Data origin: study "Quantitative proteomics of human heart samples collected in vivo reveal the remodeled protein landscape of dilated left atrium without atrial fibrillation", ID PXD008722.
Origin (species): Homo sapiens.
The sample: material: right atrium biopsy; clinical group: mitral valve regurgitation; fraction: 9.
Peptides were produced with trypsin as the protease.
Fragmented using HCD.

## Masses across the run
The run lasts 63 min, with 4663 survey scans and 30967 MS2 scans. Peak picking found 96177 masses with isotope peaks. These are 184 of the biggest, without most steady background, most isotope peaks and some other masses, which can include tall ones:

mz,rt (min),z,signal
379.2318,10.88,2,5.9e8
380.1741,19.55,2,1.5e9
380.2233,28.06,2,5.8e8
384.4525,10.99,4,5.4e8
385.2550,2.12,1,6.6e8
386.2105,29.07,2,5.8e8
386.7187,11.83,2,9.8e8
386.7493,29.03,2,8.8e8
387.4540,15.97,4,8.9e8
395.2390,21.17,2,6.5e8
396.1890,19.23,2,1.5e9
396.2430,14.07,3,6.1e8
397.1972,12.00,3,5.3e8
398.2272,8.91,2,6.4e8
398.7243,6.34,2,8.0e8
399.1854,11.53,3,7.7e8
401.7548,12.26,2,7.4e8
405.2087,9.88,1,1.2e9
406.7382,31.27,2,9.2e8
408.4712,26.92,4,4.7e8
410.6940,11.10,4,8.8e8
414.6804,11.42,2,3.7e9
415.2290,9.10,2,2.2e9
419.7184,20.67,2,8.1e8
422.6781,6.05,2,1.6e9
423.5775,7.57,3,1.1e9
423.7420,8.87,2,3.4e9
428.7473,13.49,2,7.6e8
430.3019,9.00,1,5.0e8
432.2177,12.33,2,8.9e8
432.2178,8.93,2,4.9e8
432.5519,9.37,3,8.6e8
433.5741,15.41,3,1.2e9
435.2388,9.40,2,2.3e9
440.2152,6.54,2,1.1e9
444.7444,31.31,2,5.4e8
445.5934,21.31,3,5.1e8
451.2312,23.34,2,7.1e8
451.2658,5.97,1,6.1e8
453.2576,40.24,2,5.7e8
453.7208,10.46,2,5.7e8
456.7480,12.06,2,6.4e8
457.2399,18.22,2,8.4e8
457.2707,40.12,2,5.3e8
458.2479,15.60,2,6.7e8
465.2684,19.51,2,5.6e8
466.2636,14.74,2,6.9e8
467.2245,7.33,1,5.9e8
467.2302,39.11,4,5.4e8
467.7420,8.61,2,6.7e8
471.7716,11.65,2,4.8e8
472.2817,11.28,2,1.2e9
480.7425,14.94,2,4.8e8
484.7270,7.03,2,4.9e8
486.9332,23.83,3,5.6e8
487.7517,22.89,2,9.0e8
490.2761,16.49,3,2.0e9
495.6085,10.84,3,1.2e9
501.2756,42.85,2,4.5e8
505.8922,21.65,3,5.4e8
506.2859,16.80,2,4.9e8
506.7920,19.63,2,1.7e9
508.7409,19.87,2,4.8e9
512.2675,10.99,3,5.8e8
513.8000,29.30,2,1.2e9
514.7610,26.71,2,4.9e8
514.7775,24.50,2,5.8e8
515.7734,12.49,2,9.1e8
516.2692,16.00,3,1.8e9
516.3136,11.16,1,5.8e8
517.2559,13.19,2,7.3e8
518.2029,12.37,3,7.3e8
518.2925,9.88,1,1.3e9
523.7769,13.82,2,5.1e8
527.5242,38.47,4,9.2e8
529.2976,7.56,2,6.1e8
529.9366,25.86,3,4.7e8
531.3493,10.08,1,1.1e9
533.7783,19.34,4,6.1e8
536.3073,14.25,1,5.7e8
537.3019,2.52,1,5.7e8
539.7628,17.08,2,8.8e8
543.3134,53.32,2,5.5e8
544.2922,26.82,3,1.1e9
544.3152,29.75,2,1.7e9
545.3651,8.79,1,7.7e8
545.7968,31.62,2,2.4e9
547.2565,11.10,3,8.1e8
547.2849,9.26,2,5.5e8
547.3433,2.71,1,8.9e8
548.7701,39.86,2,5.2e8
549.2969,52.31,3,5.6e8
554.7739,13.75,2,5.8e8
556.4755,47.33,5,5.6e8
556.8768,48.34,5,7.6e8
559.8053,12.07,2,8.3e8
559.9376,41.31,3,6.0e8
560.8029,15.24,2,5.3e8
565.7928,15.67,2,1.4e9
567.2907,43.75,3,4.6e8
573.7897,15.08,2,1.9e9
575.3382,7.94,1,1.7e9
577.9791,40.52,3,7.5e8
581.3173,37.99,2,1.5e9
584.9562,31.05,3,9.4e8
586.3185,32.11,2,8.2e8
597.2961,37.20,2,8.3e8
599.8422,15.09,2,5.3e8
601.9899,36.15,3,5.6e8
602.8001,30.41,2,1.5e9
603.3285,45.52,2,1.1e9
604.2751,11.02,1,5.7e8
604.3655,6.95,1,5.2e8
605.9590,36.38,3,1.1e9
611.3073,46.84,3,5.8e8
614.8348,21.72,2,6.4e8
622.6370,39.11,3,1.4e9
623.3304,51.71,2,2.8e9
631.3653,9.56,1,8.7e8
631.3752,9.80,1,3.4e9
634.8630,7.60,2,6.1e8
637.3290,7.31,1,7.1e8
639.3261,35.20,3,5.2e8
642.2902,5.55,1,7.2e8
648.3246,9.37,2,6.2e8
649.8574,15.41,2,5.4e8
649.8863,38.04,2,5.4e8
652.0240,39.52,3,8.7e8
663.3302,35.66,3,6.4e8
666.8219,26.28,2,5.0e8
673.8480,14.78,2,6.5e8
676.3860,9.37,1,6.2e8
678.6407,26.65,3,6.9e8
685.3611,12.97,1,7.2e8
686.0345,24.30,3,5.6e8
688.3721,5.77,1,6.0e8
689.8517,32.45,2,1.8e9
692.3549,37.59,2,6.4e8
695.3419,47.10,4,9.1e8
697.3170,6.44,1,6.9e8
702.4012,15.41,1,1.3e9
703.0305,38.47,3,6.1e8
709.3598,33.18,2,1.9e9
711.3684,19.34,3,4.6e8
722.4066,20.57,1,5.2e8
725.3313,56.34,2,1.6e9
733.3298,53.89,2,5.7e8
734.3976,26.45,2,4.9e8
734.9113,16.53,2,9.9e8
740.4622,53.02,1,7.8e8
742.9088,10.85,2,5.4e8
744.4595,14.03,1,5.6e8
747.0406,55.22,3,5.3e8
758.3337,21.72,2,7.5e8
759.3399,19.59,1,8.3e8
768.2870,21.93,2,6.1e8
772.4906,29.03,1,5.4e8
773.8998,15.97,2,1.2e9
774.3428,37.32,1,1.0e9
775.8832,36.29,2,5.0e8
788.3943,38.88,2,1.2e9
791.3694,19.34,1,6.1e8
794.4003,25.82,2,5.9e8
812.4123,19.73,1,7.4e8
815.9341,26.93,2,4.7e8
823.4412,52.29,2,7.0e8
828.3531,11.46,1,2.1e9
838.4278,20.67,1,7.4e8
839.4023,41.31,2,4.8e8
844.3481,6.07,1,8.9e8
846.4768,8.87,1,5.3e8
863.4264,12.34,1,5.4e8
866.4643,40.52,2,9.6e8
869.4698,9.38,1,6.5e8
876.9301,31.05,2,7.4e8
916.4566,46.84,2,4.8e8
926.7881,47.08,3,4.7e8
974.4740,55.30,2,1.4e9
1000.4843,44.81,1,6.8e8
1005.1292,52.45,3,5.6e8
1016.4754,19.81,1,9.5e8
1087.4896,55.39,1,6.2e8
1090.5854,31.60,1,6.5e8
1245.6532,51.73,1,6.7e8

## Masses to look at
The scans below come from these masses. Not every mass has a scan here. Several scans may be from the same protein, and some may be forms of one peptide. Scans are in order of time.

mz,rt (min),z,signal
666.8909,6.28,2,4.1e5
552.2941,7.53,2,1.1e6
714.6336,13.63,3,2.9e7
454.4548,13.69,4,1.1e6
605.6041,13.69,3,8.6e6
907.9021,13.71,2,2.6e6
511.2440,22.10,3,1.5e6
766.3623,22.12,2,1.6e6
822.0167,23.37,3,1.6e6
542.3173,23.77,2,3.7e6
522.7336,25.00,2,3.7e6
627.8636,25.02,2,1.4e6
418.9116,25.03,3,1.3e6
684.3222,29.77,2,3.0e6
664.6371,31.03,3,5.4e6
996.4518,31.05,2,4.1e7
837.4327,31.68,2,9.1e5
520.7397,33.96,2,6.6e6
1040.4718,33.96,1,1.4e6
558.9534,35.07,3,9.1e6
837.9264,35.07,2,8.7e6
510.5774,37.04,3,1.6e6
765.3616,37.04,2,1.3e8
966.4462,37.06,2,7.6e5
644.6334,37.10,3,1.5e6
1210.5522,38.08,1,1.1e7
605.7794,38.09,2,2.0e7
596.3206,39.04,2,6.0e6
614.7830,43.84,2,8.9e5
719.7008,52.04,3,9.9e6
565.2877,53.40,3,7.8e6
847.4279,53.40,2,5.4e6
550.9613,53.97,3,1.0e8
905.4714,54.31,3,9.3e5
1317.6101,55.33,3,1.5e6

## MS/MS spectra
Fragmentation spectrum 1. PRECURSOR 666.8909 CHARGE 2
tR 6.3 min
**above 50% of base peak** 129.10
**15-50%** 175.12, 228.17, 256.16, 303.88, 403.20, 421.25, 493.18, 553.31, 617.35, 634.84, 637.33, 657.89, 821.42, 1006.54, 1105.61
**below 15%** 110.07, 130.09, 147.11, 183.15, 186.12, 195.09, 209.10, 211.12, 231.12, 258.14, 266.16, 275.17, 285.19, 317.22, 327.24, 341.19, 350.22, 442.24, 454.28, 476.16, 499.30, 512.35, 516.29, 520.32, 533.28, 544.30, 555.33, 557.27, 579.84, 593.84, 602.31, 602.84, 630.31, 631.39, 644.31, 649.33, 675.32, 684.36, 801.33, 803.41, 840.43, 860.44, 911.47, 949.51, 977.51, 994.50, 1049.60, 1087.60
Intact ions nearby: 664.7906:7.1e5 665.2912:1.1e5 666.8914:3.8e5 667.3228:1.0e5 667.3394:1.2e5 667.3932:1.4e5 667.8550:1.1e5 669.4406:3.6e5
Assignment: VKVGKHELTGHK, probability 0.99
Identified fragments: 110.07 [imm(H)], 129.10 [y1-H2O], 130.09 [y1-NH3], 147.11 [y1], 186.12 [int GK], 195.09 [int GH], 228.17 [b2], 266.16 [y2-H2O], 285.19 [int KVG], 327.24 [b3], 341.19 [y3], 442.24 [y4], 512.35 [b5], 544.30 [y10-H2O^2], 553.31 [y10^2], 555.33 [y5], 593.84 [b11^2], 617.35 [y11^2], 657.89 [p-H2O^2], 684.36 [y6], 803.41 [y7-H2O], 821.42 [y7], 949.51 [y8], 1006.54 [y9], 1049.60 [b10], 1087.60 [y10-H2O], 1105.61 [y10]
Probable second peptide in the scan: ARGQGSSPVAM(+15.99)QK, charge 2, m/z 666.84; its peaks: 275.17 [y2], 557.27 [b6], 644.31 [b7], 840.43 [b9], 911.47 [b10]

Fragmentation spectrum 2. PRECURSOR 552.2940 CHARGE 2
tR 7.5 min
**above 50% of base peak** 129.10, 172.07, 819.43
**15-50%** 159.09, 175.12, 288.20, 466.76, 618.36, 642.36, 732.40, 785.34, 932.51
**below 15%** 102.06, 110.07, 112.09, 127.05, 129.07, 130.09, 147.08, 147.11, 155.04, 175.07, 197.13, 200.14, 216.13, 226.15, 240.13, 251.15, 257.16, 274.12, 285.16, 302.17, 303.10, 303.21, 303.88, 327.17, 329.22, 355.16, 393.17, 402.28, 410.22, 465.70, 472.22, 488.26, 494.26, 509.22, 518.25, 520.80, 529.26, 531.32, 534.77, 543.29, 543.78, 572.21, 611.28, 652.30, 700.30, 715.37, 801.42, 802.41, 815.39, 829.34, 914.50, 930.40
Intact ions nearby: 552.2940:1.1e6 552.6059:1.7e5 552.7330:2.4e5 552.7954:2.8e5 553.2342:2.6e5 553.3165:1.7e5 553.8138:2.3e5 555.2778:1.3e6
Assignment: GNLSNSEVKR, probability 0.99
Identified fragments: 102.06 [imm(E)], 112.09 [imm(R-NH3)], 155.04 [b2-NH3], 172.07 [b2], 175.12 [y1], 257.16 [a3], 285.16 [b3], 303.21 [y2], 355.16 [b4-NH3], 402.28 [y3], 410.22 [y7^2], 466.76 [y8^2], 531.32 [y4], 543.29 [p-H2O^2], 543.78 [p-NH3^2], 618.36 [y5], 715.37 [y6-NH3], 732.40 [y6], 801.42 [y7-H2O], 802.41 [y7-NH3], 819.43 [y7], 914.50 [y8-H2O], 932.51 [y8]

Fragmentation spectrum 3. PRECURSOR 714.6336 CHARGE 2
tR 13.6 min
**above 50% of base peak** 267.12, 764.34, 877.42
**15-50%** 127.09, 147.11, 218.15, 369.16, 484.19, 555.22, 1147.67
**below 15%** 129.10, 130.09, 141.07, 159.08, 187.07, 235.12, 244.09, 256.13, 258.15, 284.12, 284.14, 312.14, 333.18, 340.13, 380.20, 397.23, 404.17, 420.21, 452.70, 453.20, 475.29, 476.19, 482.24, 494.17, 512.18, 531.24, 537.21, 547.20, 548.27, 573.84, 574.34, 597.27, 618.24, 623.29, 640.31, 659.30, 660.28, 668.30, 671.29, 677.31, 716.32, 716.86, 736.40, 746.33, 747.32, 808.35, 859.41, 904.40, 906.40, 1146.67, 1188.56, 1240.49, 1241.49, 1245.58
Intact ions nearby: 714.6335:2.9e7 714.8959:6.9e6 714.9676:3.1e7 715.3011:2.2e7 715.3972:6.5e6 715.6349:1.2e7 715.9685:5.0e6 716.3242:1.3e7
Assignment: no confident match

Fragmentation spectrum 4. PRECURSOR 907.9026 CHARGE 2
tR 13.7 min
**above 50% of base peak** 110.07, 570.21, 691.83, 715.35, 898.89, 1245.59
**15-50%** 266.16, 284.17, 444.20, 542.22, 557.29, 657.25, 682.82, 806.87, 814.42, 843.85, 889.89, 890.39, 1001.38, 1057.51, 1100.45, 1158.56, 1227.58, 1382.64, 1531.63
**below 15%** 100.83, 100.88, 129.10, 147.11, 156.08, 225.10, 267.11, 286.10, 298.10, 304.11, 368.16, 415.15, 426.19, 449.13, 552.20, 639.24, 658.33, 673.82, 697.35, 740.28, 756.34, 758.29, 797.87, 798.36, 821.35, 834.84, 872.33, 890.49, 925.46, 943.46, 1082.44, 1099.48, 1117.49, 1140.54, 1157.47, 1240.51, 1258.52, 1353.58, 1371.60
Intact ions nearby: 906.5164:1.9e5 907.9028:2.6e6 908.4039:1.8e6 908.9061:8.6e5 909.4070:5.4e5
Assignment: SDTEHSTNEVGTLC(+57.02)HK, probability 0.99
Identified fragments: 110.07 [imm(H)], 129.10 [y1-H2O], 147.11 [y1], 225.10 [int HS], 266.16 [y2-H2O], 267.11 [int EH], 284.17 [y2], 286.10 [b3-H2O], 298.10 [int C(+57.02)H], 304.11 [b3], 368.16 [int TEH], 415.15 [b4-H2O], 426.19 [y3-H2O], 444.20 [y3], 542.22 [a5], 552.20 [b5-H2O], 557.29 [y4], 570.21 [b5], 639.24 [b6-H2O], 657.25 [b6], 658.33 [y5], 682.82 [y12-H2O^2], 691.83 [y12^2], 697.35 [y6-H2O], 715.35 [y6], 740.28 [b7-H2O], 756.34 [y13^2], 758.29 [b7], 797.87 [y14-H2O^2], 798.36 [y14-NH3^2], 806.87 [y14^2], 814.42 [y7], 834.84 [b15^2], 872.33 [b8], 898.89 [p-H2O^2], 925.46 [y8-H2O], 943.46 [y8], 1001.38 [b9], 1057.51 [y9], 1082.44 [b10-H2O], 1100.45 [b10], 1140.54 [y10-H2O], 1157.47 [b11], 1158.56 [y10], 1227.58 [y11-H2O], 1240.51 [b12-H2O], 1245.59 [y11], 1258.52 [b12], 1353.58 [b13-H2O], 1371.60 [b13], 1382.64 [y12], 1531.63 [b14]

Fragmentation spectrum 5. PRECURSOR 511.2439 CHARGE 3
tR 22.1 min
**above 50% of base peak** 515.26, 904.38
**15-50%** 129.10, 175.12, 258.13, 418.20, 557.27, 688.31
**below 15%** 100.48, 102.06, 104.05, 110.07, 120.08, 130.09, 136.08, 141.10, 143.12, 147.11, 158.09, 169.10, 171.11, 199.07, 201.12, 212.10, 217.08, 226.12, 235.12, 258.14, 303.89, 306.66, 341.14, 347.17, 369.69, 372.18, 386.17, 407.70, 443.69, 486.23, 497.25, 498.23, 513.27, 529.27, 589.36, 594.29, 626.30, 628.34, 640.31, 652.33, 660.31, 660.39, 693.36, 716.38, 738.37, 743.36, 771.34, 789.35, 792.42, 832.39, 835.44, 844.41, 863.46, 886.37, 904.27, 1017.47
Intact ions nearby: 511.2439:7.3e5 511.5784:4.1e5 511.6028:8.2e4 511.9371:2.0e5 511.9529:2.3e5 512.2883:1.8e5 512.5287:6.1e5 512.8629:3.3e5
Assignment: AREEAMTDLPAGDR, probability 0.99
Identified fragments: 102.06 [imm(E)], 104.05 [imm(M)], 141.10 [int PA-CO], 158.09 [y1-NH3], 169.10 [int PA], 175.12 [y1], 199.07 [int TD-H2O], 217.08 [int TD], 226.12 [int PAG], 258.13 [y5^2], 341.14 [int PAGD], 347.17 [y3], 386.17 [b7-H2O^2], 418.20 [y4], 443.69 [b8-H2O^2], 486.23 [b4], 497.25 [y5-H2O], 498.23 [y5-NH3], 515.26 [y5], 529.27 [a5], 557.27 [b5], 628.34 [y6], 660.31 [a6], 688.31 [b6], 743.36 [y7], 771.34 [b7-H2O], 789.35 [b7], 844.41 [y8], 886.37 [b8-H2O], 904.38 [b8], 1017.47 [b9]

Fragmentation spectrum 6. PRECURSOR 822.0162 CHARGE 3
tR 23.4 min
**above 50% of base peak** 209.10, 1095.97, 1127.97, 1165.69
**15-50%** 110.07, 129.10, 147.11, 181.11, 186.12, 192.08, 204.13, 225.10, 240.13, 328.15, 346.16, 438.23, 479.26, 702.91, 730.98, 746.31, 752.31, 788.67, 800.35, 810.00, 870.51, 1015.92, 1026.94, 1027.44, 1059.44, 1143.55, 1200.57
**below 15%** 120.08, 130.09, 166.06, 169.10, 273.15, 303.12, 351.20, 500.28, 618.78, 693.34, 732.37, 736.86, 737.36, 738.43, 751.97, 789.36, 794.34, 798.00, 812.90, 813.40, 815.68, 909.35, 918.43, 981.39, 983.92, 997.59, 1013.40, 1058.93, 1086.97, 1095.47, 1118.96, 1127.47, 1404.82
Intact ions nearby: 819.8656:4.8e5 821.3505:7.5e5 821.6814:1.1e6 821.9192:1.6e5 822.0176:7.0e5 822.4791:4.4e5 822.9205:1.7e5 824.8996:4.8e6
Assignment: AHHSSQEM(+15.99)SSEYREYADSFGK selected as M+2, probability 0.80 or AHHSSQ(+0.98)EM(+15.99)SSEYREYADSFGK selected as M+1, probability 0.10
Identified fragments, assuming the first: 110.07 [imm(H)], 120.08 [imm(F)], 129.10 [y1-H2O], 130.09 [y1-NH3], 147.11 [y1], 181.11 [a2], 186.12 [y2-H2O], 204.13 [y2], 209.10 [b2], 328.15 [b3-H2O], 346.16 [b3], 351.20 [y3], 438.23 [y4], 815.68 [p-NH3^3], 1095.47 [y19-CH4SO^2], 1095.97 [y19-CH4SO^2 isotope], 1118.96 [y19-NH3^2], 1127.47 [y19^2], 1127.97 [y19^2 isotope]

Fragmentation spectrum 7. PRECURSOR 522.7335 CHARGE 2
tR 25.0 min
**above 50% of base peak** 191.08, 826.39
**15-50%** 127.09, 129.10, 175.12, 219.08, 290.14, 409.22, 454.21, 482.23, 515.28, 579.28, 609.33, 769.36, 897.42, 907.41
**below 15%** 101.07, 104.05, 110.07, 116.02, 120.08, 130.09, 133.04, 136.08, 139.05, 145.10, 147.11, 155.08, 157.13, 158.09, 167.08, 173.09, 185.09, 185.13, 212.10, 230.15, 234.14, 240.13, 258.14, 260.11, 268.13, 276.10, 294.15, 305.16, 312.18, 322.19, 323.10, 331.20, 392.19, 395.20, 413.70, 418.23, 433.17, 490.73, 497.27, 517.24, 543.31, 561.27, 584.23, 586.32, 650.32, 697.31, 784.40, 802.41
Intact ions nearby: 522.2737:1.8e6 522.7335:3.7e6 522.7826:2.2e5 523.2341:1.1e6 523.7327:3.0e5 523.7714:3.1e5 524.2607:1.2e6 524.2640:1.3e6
Assignment: M(+15.99)AGC(+57.02)SLSFR, probability 0.99
Identified fragments: 104.05 [imm(M)], 120.08 [imm(F)], 133.04 [imm(C(cam))], 155.08 [b2-CH4SO], 158.09 [y1-NH3], 175.12 [y1], 191.08 [a2], 212.10 [b3-CH4SO], 219.08 [b2], 276.10 [b3], 305.16 [y2-NH3], 322.19 [y2], 392.19 [y3-NH3], 409.22 [y3], 413.70 [y7^2], 490.73 [p-CH4SO^2], 609.33 [y5], 769.36 [y6], 826.39 [y7], 897.42 [y8]
Probable second peptide in the scan: MQKEITALAPSTM(+15.99)K, charge 3, m/z 522.27; its peaks: 147.11 [y1], 260.11 [b2], 294.15 [y2], 395.20 [y3], 482.23 [y4], 517.24 [b4], 579.28 [y5], 650.32 [y6], 802.41 [b7]

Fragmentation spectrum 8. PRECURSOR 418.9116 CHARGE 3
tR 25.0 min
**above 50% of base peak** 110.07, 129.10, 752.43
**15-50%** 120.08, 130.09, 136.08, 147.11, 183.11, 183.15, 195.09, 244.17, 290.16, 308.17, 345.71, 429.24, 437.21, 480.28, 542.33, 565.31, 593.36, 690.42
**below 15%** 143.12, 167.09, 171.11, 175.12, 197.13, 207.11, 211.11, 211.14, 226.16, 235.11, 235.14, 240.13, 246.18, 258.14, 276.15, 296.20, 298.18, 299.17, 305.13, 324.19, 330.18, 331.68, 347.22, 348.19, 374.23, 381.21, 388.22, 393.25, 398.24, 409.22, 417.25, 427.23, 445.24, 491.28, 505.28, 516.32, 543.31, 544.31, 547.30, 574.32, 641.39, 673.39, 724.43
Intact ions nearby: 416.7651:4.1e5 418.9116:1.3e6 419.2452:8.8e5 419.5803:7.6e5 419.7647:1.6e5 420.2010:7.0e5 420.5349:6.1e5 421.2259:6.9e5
Assignment: HGLEKPISFVK, probability 0.99
Identified fragments: 110.07 [imm(H)], 120.08 [imm(F)], 129.10 [y1-H2O], 130.09 [y1-NH3], 143.12 [int GL-CO], 147.11 [y1], 167.09 [a2], 171.11 [int GL], 183.15 [int PI-CO], 195.09 [b2], 197.13 [y3^2], 207.11 [int SF-CO], 211.14 [int PI], 226.16 [int KP], 235.11 [int SF], 240.13 [int EK-H2O], 246.18 [y2], 258.14 [int EK], 290.16 [b3-H2O], 298.18 [int PIS], 308.17 [b3], 330.18 [int ISF-H2O], 331.68 [b6^2], 345.71 [y6^2], 348.19 [int ISF], 388.22 [b7^2], 393.25 [y3], 409.22 [a4], 437.21 [b4], 445.24 [int PISF], 480.28 [y4], 505.28 [b9^2], 544.31 [int PISFV], 547.30 [b5-H2O], 565.31 [b5], 593.36 [y5], 673.39 [y6-NH3], 690.42 [y6]

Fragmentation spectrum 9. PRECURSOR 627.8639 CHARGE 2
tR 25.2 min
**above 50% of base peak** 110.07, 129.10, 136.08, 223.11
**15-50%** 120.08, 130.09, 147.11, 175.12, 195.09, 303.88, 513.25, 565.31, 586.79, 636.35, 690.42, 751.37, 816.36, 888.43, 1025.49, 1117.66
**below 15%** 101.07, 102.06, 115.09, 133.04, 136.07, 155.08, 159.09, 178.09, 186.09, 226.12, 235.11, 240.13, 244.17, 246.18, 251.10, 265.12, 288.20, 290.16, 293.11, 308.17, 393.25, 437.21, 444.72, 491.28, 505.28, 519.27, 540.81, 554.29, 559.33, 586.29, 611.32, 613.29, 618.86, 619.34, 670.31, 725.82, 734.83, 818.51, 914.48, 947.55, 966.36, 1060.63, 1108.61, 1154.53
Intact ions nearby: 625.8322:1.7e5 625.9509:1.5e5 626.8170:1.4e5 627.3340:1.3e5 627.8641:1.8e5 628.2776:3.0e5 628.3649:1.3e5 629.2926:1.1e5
The same neutral mass as scan 8, at another charge and at about the same time. Shared peaks include that scan's b3, b4, b5, b9^2, y1, y2, y3 and y6.
Assignment: HGLEKPISFVK, probability 0.99
Identified fragments: 102.06 [imm(E)], 110.07 [imm(H)], 120.08 [imm(F)], 129.10 [y1-H2O], 130.09 [y1-NH3], 147.11 [y1], 195.09 [b2], 246.18 [y2], 290.16 [b3-H2O], 308.17 [b3], 393.25 [y3], 437.21 [b4], 505.28 [b9^2], 559.33 [y10^2], 565.31 [b5], 618.86 [p-H2O^2], 690.42 [y6], 818.51 [y7], 947.55 [y8], 1060.63 [y9], 1108.61 [b10], 1117.66 [y10]

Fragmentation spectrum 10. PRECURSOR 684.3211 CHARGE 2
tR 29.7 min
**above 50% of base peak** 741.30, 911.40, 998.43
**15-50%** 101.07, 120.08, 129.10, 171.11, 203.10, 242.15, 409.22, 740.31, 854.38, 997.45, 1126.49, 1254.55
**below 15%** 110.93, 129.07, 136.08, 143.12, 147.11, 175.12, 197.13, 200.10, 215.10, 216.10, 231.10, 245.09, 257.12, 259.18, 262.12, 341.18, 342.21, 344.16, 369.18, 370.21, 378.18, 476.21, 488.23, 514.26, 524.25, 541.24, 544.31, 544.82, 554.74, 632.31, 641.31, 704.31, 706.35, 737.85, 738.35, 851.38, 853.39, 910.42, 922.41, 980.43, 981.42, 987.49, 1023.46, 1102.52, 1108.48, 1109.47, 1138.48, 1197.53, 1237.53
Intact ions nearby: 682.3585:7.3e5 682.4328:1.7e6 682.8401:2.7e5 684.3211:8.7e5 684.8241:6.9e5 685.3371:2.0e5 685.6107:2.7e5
Assignment: IGAQSGLGC(+57.02)N(+0.98)SFR, probability 0.99
Identified fragments: 101.07 [imm(Q)], 120.08 [imm(F)], 129.07 [int GA], 143.12 [a2], 171.11 [b2], 175.12 [y1], 200.10 [int AQ], 216.10 [int QS], 242.15 [b3], 257.12 [int GAQ], 342.21 [a4], 344.16 [int GAQS], 370.21 [b4], 409.22 [y3], 514.26 [b6], 524.25 [y4], 554.74 [y10-H2O^2], 741.30 [y6], 854.38 [y7], 911.40 [y8], 980.43 [y9-H2O], 998.43 [y9], 1108.48 [y10-H2O], 1109.47 [y10-NH3], 1126.49 [y10], 1197.53 [y11], 1237.53 [y12-NH3], 1254.55 [y12]

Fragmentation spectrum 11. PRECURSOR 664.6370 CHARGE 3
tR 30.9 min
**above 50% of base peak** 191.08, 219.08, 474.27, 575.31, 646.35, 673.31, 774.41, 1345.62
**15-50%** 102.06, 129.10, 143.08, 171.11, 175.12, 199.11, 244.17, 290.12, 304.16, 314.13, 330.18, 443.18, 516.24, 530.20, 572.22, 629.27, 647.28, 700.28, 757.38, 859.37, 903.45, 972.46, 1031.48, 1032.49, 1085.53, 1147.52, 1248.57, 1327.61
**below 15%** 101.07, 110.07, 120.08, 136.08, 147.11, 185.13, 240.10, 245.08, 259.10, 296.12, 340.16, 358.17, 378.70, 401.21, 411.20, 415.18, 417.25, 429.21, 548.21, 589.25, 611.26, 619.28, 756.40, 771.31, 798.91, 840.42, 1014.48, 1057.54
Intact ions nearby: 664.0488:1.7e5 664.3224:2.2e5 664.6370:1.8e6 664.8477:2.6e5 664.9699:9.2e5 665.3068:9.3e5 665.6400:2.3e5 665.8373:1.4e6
Assignment: SMASGGGVPTDEEQATGLER, probability 0.99
Identified fragments: 101.07 [imm(Q)], 102.06 [imm(E)], 171.11 [int GL], 175.12 [y1], 191.08 [a2], 199.11 [int PT], 219.08 [b2], 245.08 [int DE], 259.10 [int SGGG], 290.12 [b3], 296.12 [int PTD-H2O], 304.16 [y2], 314.13 [int PTD], 358.17 [int QATG], 378.70 [y7-H2O^2], 417.25 [y3], 443.18 [int PTDE], 474.27 [y4], 530.20 [b7-H2O], 548.21 [b7], 572.22 [int PTDEE], 575.31 [y5], 619.28 [a8], 629.27 [b8-H2O], 646.35 [y6], 647.28 [b8], 673.31 [y12^2], 700.28 [int PTDEEQ], 756.40 [y7-H2O], 757.38 [y7-NH3], 774.41 [y7], 903.45 [y8], 1014.48 [y9-H2O], 1032.49 [y9], 1147.52 [y10], 1248.57 [y11], 1327.61 [y12-H2O], 1345.62 [y12]

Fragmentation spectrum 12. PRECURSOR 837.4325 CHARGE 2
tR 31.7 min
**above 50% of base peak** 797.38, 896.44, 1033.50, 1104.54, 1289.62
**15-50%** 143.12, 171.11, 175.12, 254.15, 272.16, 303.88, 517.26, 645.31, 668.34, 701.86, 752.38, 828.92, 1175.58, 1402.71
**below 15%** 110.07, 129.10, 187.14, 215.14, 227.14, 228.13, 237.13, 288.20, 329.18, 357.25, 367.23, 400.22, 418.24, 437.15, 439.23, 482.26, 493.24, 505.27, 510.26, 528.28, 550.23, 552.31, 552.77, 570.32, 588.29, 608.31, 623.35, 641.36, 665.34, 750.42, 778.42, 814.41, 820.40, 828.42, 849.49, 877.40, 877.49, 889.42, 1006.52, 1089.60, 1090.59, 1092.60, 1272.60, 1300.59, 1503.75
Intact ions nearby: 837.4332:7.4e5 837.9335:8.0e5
Assignment: GITINAAHVEYSTAAR, probability 0.99
Identified fragments: 110.07 [imm(H)], 143.12 [a2], 171.11 [b2], 175.12 [y1], 187.14 [int IT-CO], 215.14 [int IT], 228.13 [int IN], 237.13 [int HV], 254.15 [b3-H2O], 272.16 [b3], 329.18 [int TIN], 367.23 [b4-H2O], 400.22 [int TINA], 418.24 [y4], 482.26 [b5-NH3], 505.27 [y5], 517.26 [y9^2], 552.31 [b6-H2O], 552.77 [y10^2], 570.32 [b6], 588.29 [y11^2], 623.35 [b7-H2O], 641.36 [b7], 645.31 [y12^2], 668.34 [y6], 701.86 [y13^2], 750.42 [a8], 752.38 [y14^2], 778.42 [b8], 797.38 [y7], 828.92 [p-NH3^2], 849.49 [a9], 877.49 [b9], 896.44 [y8], 1006.52 [b10], 1033.50 [y9], 1104.54 [y10], 1175.58 [y11], 1272.60 [y12-NH3], 1289.62 [y12], 1402.71 [y13], 1503.75 [y14]

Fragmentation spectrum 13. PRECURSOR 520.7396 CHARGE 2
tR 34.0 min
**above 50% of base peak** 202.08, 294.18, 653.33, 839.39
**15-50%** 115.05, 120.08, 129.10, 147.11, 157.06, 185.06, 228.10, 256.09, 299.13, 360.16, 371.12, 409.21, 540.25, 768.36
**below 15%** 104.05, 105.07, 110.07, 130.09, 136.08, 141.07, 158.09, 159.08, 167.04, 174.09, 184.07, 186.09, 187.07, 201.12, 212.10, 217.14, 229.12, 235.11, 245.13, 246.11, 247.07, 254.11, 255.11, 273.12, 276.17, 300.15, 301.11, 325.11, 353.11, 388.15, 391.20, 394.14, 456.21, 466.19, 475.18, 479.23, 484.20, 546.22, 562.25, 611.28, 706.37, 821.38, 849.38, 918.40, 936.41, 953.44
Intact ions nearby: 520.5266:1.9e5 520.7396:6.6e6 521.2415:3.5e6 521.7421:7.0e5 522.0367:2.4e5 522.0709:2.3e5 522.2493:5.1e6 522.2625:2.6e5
Assignment: SNADLMDFK, probability 0.99
Identified fragments: 104.05 [imm(M)], 120.08 [imm(F)], 129.10 [y1-H2O], 130.09 [y1-NH3], 147.11 [y1], 158.09 [int NA-CO], 159.08 [int AD-CO], 174.09 [a2], 184.07 [b2-H2O], 185.06 [b2-NH3], 186.09 [int NA], 187.07 [int AD], 201.12 [int DL-CO], 202.08 [b2], 217.14 [int LM-CO], 229.12 [int DL], 245.13 [int LM], 247.07 [int MD], 255.11 [b3-H2O], 256.09 [b3-NH3], 273.12 [b3], 276.17 [y2-H2O], 294.18 [y2], 300.15 [int ADL], 301.11 [int NAD], 360.16 [int DLM], 371.12 [b4-NH3], 388.15 [b4], 391.20 [y3-H2O], 394.14 [int MDF], 409.21 [y3], 475.18 [int DLMD], 484.20 [b5-NH3], 540.25 [y4], 653.33 [y5], 768.36 [y6], 821.38 [y7-H2O], 839.39 [y7], 936.41 [y8-NH3], 953.44 [y8]

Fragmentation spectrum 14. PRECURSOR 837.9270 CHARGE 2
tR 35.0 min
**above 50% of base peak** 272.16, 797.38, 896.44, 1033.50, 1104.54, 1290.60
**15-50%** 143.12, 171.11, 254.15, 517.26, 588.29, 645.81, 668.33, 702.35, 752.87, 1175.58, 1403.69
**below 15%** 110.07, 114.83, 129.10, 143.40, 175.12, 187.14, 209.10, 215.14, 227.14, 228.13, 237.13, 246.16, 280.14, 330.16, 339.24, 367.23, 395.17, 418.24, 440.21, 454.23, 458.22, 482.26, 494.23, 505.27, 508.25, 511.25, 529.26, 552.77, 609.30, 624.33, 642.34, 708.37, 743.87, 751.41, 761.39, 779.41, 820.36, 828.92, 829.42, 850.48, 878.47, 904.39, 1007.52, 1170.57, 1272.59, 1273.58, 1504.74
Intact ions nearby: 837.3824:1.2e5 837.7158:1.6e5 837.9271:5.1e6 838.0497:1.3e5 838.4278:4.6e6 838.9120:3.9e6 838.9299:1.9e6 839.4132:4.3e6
Relative to scan 12, the neutral mass is about 0.99 Da heavier. Recurring here: that scan's y7, y8, y9, y9^2, y10, y10^2, y11 and y11^2. Moved by the same mass: scan 12's b7 to 642.34, b8 to 779.41, b9 to 878.47, b10 to 1007.52, y12 to 1290.60.
Assignment: GITIN(+0.98)AAHVEYSTAAR, probability 0.99
Identified fragments: 110.07 [imm(H)], 143.12 [a2], 171.11 [b2], 175.12 [y1], 187.14 [int IT-CO], 209.10 [int AH], 215.14 [int IT], 237.13 [int HV], 246.16 [y2], 254.15 [b3-H2O], 272.16 [b3], 280.14 [int AAH], 330.16 [int TIN(+0.98)], 367.23 [b4-H2O], 395.17 [int N(+0.98)AAH], 418.24 [y4], 440.21 [y8-NH3^2], 482.26 [b5-H2O], 505.27 [y5], 508.25 [y9-H2O^2], 517.26 [y9^2], 552.77 [y10^2], 588.29 [y11^2], 624.33 [b7-H2O], 642.34 [b7], 645.81 [y12^2], 668.33 [y6], 702.35 [y13^2], 743.87 [y14-H2O^2], 751.41 [a8], 752.87 [y14^2], 761.39 [b8-H2O], 779.41 [b8], 797.38 [y7], 828.92 [p-H2O^2], 829.42 [p-NH3^2], 850.48 [a9], 878.47 [b9], 896.44 [y8], 1007.52 [b10], 1033.50 [y9], 1104.54 [y10], 1170.57 [b11], 1175.58 [y11], 1272.59 [y12-H2O], 1273.58 [y12-NH3], 1290.60 [y12], 1403.69 [y13], 1504.74 [y14]

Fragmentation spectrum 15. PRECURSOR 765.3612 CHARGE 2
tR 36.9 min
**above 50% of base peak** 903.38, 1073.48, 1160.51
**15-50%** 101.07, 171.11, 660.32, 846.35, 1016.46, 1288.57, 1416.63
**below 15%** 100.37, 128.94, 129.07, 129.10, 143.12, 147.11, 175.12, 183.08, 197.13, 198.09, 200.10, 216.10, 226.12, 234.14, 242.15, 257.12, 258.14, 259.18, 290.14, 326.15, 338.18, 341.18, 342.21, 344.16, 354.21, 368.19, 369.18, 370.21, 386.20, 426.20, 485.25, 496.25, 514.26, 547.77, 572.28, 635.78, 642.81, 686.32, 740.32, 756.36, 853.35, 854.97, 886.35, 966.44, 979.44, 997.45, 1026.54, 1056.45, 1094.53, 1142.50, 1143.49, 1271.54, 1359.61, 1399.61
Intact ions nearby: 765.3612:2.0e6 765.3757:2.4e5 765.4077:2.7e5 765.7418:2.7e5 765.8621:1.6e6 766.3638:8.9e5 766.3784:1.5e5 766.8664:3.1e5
Against scan 10, this peptide measures about 162.08 Da heavier. Shared peaks include that scan's b2, b3, b4 and b6. Moved by the same mass: scan 10's y4 to 686.32 (y5 here), y6 to 903.38 (y7 here), y7 to 1016.46 (y8 here), y8 to 1073.48 (y9 here), y9 to 1160.51 (y10 here).
Assignment: IGAQSGLGC(+57.02)NSFRY, probability 0.99
Identified fragments: 101.07 [imm(Q)], 129.07 [int GA], 143.12 [a2], 171.11 [b2], 198.09 [int QS-H2O], 200.10 [int AQ], 216.10 [int QS], 242.15 [b3], 257.12 [int GAQ], 258.14 [int SGL], 338.18 [y2], 342.21 [a4], 344.16 [int GAQS], 370.21 [b4], 386.20 [int QSGL], 485.25 [y3], 496.25 [b6-H2O], 514.26 [b6], 572.28 [y4], 635.78 [y11-H2O^2], 686.32 [y5], 756.36 [p-H2O^2], 846.35 [y6], 886.35 [y7-NH3], 903.38 [y7], 1016.46 [y8], 1056.45 [y9-NH3], 1073.48 [y9], 1142.50 [y10-H2O], 1143.49 [y10-NH3], 1160.51 [y10], 1271.54 [y11-NH3], 1288.57 [y11], 1359.61 [y12], 1399.61 [y13-NH3], 1416.63 [y13]

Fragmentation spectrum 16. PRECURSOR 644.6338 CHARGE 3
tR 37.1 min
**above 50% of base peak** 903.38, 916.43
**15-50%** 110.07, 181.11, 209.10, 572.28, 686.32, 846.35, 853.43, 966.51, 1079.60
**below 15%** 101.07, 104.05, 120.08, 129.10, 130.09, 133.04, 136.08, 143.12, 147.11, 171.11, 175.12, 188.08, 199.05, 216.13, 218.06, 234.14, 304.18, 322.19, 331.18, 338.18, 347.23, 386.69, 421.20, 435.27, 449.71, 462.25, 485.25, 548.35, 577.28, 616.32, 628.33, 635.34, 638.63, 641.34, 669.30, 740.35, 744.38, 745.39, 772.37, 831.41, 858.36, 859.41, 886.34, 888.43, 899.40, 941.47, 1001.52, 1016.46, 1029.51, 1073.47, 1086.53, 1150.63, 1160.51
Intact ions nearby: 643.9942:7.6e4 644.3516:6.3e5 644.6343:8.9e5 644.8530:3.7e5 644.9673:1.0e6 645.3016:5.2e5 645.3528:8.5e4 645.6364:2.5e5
Against scan 15, the neutral mass is about 402.17 Da heavier. Shared peaks include scan 15's y3, y4, y5, y6, y7, y8, y9 and y10. Moved by the same mass: that scan's b4 to 772.37 (b7 here), b6 to 916.43 (b9 here).
Assignment: MDRIGAQSGLGC(+57.02)NSFRY, probability 0.99
Identified fragments: 101.07 [imm(Q)], 104.05 [imm(M)], 120.08 [imm(F)], 133.04 [imm(C(cam))], 136.08 [imm(Y)], 143.12 [int IG-CO], 171.11 [int IG], 218.06 [int GC(+57.02)], 304.18 [int FR], 338.18 [y2], 386.69 [b7^2], 421.20 [b8-H2O^2], 449.71 [b9-H2O^2], 485.25 [y3], 572.28 [y4], 638.63 [p-H2O^3], 669.30 [y5-NH3], 686.32 [y5], 744.38 [a7], 772.37 [b7], 831.41 [a8], 846.35 [y6], 859.41 [b8], 886.34 [y7-NH3], 888.43 [a9], 899.40 [b9-NH3], 903.38 [y7], 916.43 [b9], 1001.52 [a10], 1016.46 [y8], 1029.51 [b10], 1073.47 [y9], 1086.53 [b11], 1160.51 [y10]

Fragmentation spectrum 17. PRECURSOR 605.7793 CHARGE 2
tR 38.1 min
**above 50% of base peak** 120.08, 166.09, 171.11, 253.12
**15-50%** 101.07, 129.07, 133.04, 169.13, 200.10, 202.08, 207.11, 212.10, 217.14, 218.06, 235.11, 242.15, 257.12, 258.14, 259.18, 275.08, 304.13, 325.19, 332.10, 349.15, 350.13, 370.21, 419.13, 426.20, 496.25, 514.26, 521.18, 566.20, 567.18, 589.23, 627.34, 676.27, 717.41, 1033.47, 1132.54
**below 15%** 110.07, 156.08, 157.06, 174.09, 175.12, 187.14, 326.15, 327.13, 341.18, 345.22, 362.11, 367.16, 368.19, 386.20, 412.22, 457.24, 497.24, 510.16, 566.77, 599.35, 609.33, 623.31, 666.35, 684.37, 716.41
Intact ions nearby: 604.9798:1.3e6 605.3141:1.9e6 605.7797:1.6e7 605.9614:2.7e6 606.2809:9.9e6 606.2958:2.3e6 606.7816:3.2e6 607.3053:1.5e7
Against scan 15, this peptide measures about 319.16 Da lighter. Shared peaks include scan 15's b2, b3, b4 and b6. Moved by the same mass: that scan's y3 to 166.09 (y1 here), y4 to 253.12 (y2 here), y5 to 367.16 (y3 here).
Assignment: IGAQSGLGC(+57.02)NSF, probability 0.99
Identified fragments: 101.07 [imm(Q)], 120.08 [imm(F)], 129.07 [int GA], 133.04 [imm(C(cam))], 166.09 [y1], 171.11 [b2], 174.09 [int NS-CO], 200.10 [int AQ], 202.08 [int NS], 218.06 [int GC(+57.02)], 235.11 [y2-H2O], 242.15 [b3], 253.12 [y2], 257.12 [int GAQ], 258.14 [int SGL], 275.08 [int C(+57.02)N], 332.10 [int GC(+57.02)N], 349.15 [y3-H2O], 350.13 [y3-NH3], 362.11 [int C(+57.02)NS], 367.16 [y3], 370.21 [b4], 386.20 [int QSGL], 419.13 [int GC(+57.02)NS], 457.24 [b5], 496.25 [b6-H2O], 497.24 [b6-NH3], 510.16 [y4-NH3], 514.26 [b6], 566.20 [y5-H2O], 567.18 [y5-NH3], 599.35 [a7], 609.33 [b7-H2O], 627.34 [b7], 666.35 [b8-H2O], 684.37 [b8]

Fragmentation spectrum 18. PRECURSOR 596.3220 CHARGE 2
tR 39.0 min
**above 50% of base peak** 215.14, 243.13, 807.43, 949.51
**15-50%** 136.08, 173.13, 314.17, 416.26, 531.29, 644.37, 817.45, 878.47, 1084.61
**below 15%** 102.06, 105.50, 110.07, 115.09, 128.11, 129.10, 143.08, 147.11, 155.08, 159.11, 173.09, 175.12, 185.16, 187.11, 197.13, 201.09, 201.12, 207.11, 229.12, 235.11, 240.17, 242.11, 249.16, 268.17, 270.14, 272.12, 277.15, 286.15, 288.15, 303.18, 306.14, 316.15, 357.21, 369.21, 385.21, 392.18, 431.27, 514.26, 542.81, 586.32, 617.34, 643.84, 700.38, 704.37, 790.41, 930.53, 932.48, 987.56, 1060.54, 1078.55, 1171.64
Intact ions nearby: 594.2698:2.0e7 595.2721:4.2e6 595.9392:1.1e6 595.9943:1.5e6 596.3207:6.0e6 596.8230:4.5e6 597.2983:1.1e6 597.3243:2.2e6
Assignment: LEAAYLDLQR, probability 0.99
Identified fragments: 102.06 [imm(E)], 115.09 [int AA-CO], 136.08 [imm(Y)], 143.08 [int AA], 173.09 [int EA-CO], 175.12 [y1], 201.09 [int EA], 207.11 [int AY-CO], 215.14 [a2], 229.12 [int LD], 235.11 [int AY], 243.13 [b2], 249.16 [int YL-CO], 272.12 [int EAA], 277.15 [int YL], 286.15 [y2-NH3], 303.18 [y2], 306.14 [int AAY], 314.17 [b3], 357.21 [a4], 385.21 [b4], 392.18 [int YLD], 416.26 [y3], 514.26 [y4-NH3], 531.29 [y4], 644.37 [y5], 790.41 [y6-NH3], 807.43 [y6], 878.47 [y7], 932.48 [y8-NH3], 949.51 [y8], 1060.54 [y9-H2O], 1078.55 [y9]
Probable second peptide in the scan: SISVIDSPGILSGEKQR, charge 3, m/z 595.99; its peaks: 201.12 [b2], 288.15 [b3], 431.27 [y3], 617.34 [y5], 704.37 [y6], 817.45 [y7], 930.53 [y8], 987.56 [y9], 1084.61 [y10], 1171.64 [y11]

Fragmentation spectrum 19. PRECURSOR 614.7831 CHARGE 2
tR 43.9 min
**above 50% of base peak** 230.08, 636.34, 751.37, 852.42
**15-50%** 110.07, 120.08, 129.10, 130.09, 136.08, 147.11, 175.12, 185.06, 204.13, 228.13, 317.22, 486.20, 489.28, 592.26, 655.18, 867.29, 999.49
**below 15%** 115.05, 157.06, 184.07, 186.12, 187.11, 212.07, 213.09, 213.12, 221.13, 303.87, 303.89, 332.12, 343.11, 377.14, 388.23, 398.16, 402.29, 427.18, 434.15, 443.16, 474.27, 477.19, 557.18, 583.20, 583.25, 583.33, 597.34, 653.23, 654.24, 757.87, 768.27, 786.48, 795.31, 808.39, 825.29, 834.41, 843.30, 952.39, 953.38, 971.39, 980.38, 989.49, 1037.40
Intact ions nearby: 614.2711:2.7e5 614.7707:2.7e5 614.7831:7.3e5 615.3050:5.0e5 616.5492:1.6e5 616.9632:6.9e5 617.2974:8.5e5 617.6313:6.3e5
Assignment: NN(+0.98)FTDFTNVR, probability 0.55 or N(+0.98)NFTDFTNVR, probability 0.45
Identified fragments, assuming the first: 120.08 [imm(F)], 175.12 [y1], 212.07 [b2-H2O], 230.08 [b2], 377.14 [b3], 388.23 [y3], 489.28 [y4], 636.34 [y5], 751.37 [y6], 834.41 [y7-H2O], 852.42 [y7], 999.49 [y8]

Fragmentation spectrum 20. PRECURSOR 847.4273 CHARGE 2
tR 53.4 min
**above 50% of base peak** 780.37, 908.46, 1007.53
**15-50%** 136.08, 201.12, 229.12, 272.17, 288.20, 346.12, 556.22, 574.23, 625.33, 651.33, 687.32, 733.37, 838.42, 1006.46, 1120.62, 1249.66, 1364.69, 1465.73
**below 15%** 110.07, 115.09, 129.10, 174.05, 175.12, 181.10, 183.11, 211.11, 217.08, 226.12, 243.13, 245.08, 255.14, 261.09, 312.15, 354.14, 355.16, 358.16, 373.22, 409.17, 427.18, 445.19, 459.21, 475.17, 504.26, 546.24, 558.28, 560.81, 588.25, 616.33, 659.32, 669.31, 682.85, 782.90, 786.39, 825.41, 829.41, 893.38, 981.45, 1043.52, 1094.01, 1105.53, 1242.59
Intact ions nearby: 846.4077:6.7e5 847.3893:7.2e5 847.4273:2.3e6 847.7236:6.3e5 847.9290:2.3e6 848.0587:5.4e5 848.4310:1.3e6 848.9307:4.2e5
Assignment: EVTDEIVKEFMTPR, probability 0.99
Identified fragments: 175.12 [y1], 201.12 [a2], 211.11 [b2-H2O], 217.08 [int TD], 229.12 [b2], 243.13 [int EI], 245.08 [int DE], 255.14 [y2-NH3], 272.17 [y2], 312.15 [b3-H2O], 346.12 [int TDE], 358.16 [int DEI], 373.22 [y3], 427.18 [b4-H2O], 445.19 [b4], 459.21 [int TDEI], 504.26 [y4], 546.24 [a5], 556.22 [b5-H2O], 560.81 [y9^2], 574.23 [b5], 616.33 [y10-H2O^2], 625.33 [y10^2], 651.33 [y5], 659.32 [a6], 669.31 [b6-H2O], 682.85 [y11^2], 687.32 [b6], 733.37 [y12^2], 780.37 [y6], 782.90 [y13^2], 786.39 [b7], 838.42 [p-H2O^2], 908.46 [y7], 1007.53 [y8], 1043.52 [b9], 1120.62 [y9], 1249.66 [y10], 1364.69 [y11], 1465.73 [y12]

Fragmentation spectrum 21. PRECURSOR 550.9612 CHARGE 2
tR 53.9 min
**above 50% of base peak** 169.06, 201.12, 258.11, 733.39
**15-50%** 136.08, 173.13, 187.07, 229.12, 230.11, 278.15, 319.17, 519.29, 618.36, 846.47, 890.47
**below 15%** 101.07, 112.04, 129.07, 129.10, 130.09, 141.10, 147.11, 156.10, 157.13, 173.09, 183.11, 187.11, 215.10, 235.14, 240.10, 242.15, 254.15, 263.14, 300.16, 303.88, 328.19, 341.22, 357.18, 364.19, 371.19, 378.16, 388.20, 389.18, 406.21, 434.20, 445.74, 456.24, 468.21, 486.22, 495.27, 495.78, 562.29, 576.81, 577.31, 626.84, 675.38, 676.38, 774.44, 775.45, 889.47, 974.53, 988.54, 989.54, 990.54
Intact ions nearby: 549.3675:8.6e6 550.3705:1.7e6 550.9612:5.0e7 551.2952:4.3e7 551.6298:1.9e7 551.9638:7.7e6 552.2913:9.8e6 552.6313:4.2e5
Assignment: not identified
Seems to contain ions of: DLATVYVDVLKDSGR, charge 3, m/z 550.96; its peaks: 229.12 [b2], 300.16 [b3], 319.17 [y3], 434.20 [y4], 562.29 [y5], 675.38 [y6], 774.44 [y7], 889.47 [y8], 988.54 [y9]

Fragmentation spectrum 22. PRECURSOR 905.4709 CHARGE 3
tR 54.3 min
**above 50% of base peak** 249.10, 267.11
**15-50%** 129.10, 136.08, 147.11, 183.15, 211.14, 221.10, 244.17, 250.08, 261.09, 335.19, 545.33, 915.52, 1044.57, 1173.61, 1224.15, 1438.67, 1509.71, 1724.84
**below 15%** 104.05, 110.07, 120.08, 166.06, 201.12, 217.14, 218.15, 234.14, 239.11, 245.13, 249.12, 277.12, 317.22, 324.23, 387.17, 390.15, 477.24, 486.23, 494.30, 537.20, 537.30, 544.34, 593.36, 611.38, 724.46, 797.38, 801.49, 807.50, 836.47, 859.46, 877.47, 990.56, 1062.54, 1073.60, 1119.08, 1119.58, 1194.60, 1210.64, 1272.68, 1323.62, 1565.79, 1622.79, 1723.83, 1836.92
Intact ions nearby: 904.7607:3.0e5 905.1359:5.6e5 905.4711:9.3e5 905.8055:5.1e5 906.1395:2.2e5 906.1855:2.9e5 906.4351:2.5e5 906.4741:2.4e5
Assignment: EHPILSTVITIADEYDDKQPLTSK selected as M+1, probability 0.99
Identified fragments: 110.07 [imm(H)], 129.10 [y1-H2O], 136.08 [imm(Y)], 147.11 [y1], 183.15 [int PI-CO], 201.12 [int LS], 211.14 [int PI], 234.14 [y2], 239.11 [a2], 249.10 [b2-H2O], 267.11 [b2], 324.23 [int PIL], 335.19 [y3], 477.24 [b4], 537.30 [b10-H2O^2], 545.33 [y5], 611.38 [int PILSTV], 801.49 [y7], 859.46 [b8-H2O], 877.47 [b8], 990.56 [b9], 1062.54 [y19^2], 1073.60 [b10-H2O], 1119.08 [y20^2], 1119.58 [y20^2 isotope], 1194.60 [y10], 1224.15 [y22^2], 1438.67 [y12], 1509.71 [y13], 1622.79 [y14], 1723.83 [y15], 1724.84 [y15 isotope], 1836.92 [y16]

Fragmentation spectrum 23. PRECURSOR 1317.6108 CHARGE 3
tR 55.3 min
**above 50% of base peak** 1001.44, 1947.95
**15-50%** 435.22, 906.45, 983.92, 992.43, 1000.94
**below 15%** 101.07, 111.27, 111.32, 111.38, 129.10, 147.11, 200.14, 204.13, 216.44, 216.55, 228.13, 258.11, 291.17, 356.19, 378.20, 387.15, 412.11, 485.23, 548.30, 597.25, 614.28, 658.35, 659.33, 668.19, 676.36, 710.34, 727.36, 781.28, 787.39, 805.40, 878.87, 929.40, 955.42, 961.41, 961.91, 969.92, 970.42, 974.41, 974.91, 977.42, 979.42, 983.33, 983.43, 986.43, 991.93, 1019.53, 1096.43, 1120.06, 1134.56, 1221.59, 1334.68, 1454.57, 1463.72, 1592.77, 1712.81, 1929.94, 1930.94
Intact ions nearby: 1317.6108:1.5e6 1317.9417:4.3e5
Assignment: unassigned

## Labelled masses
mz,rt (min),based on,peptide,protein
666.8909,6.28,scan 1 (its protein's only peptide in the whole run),VKVGKHELTGHK,PRKAA1 (rests on one peptide)
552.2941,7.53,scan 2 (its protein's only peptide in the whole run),GNLSNSEVKR,TNFAIP2 (rests on one peptide)
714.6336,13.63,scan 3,unknown,-
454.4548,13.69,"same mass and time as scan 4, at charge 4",SDTEHSTNEVGTLC(+57.02)HK,OXR1
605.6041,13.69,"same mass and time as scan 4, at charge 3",SDTEHSTNEVGTLC(+57.02)HK,OXR1
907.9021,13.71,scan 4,SDTEHSTNEVGTLC(+57.02)HK,OXR1
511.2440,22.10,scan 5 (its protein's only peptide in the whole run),AREEAMTDLPAGDR,CRADD (rests on one peptide)
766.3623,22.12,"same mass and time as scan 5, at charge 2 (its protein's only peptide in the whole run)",AREEAMTDLPAGDR,CRADD (rests on one peptide)
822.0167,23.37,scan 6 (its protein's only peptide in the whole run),AHHSSQEM(+15.99)SSEYREYADSFGK selected as M+2 (uncertain),PCYT2 (rests on one peptide)
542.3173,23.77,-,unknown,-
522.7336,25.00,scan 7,M(+15.99)AGC(+57.02)SLSFR,SULT1A3 (or a close relative)
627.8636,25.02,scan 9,HGLEKPISFVK,NBAS
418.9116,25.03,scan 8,HGLEKPISFVK,NBAS
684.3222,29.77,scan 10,IGAQSGLGC(+57.02)N(+0.98)SFR,NPPA
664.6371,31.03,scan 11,SMASGGGVPTDEEQATGLER,COX5B
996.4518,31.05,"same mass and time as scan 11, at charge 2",SMASGGGVPTDEEQATGLER,COX5B
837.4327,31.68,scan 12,GITINAAHVEYSTAAR,TUFM
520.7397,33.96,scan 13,SNADLMDFK,NPPA
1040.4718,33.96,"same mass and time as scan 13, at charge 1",SNADLMDFK,NPPA
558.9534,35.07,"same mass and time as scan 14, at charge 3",GITIN(+0.98)AAHVEYSTAAR,TUFM
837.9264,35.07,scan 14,GITIN(+0.98)AAHVEYSTAAR,TUFM
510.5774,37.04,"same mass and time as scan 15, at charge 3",IGAQSGLGC(+57.02)NSFRY,NPPA
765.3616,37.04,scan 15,IGAQSGLGC(+57.02)NSFRY,NPPA
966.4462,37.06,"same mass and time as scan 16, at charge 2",MDRIGAQSGLGC(+57.02)NSFRY,NPPA
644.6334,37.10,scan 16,MDRIGAQSGLGC(+57.02)NSFRY,NPPA
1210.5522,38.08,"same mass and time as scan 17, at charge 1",IGAQSGLGC(+57.02)NSF,NPPA
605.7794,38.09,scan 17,IGAQSGLGC(+57.02)NSF,NPPA
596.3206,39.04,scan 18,LEAAYLDLQR,TBCA
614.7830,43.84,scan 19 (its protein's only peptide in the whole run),NN(+0.98)FTDFTNVR (site uncertain),HINT3 (rests on one peptide)
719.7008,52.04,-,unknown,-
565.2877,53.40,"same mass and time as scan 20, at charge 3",EVTDEIVKEFMTPR,WARS1
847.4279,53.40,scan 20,EVTDEIVKEFMTPR,WARS1
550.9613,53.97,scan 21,unknown,-
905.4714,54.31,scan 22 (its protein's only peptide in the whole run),EHPILSTVITIADEYDDKQPLTSK selected as M+1,SLC8A1 (rests on one peptide)
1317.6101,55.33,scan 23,unknown,-

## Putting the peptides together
- Scans 10, 13, 15, 16 and 17: 5 peptides of Natriuretic peptides A (NPPA, P01160). These scans cover residues 33-41 and 135-151 of its 151 residues.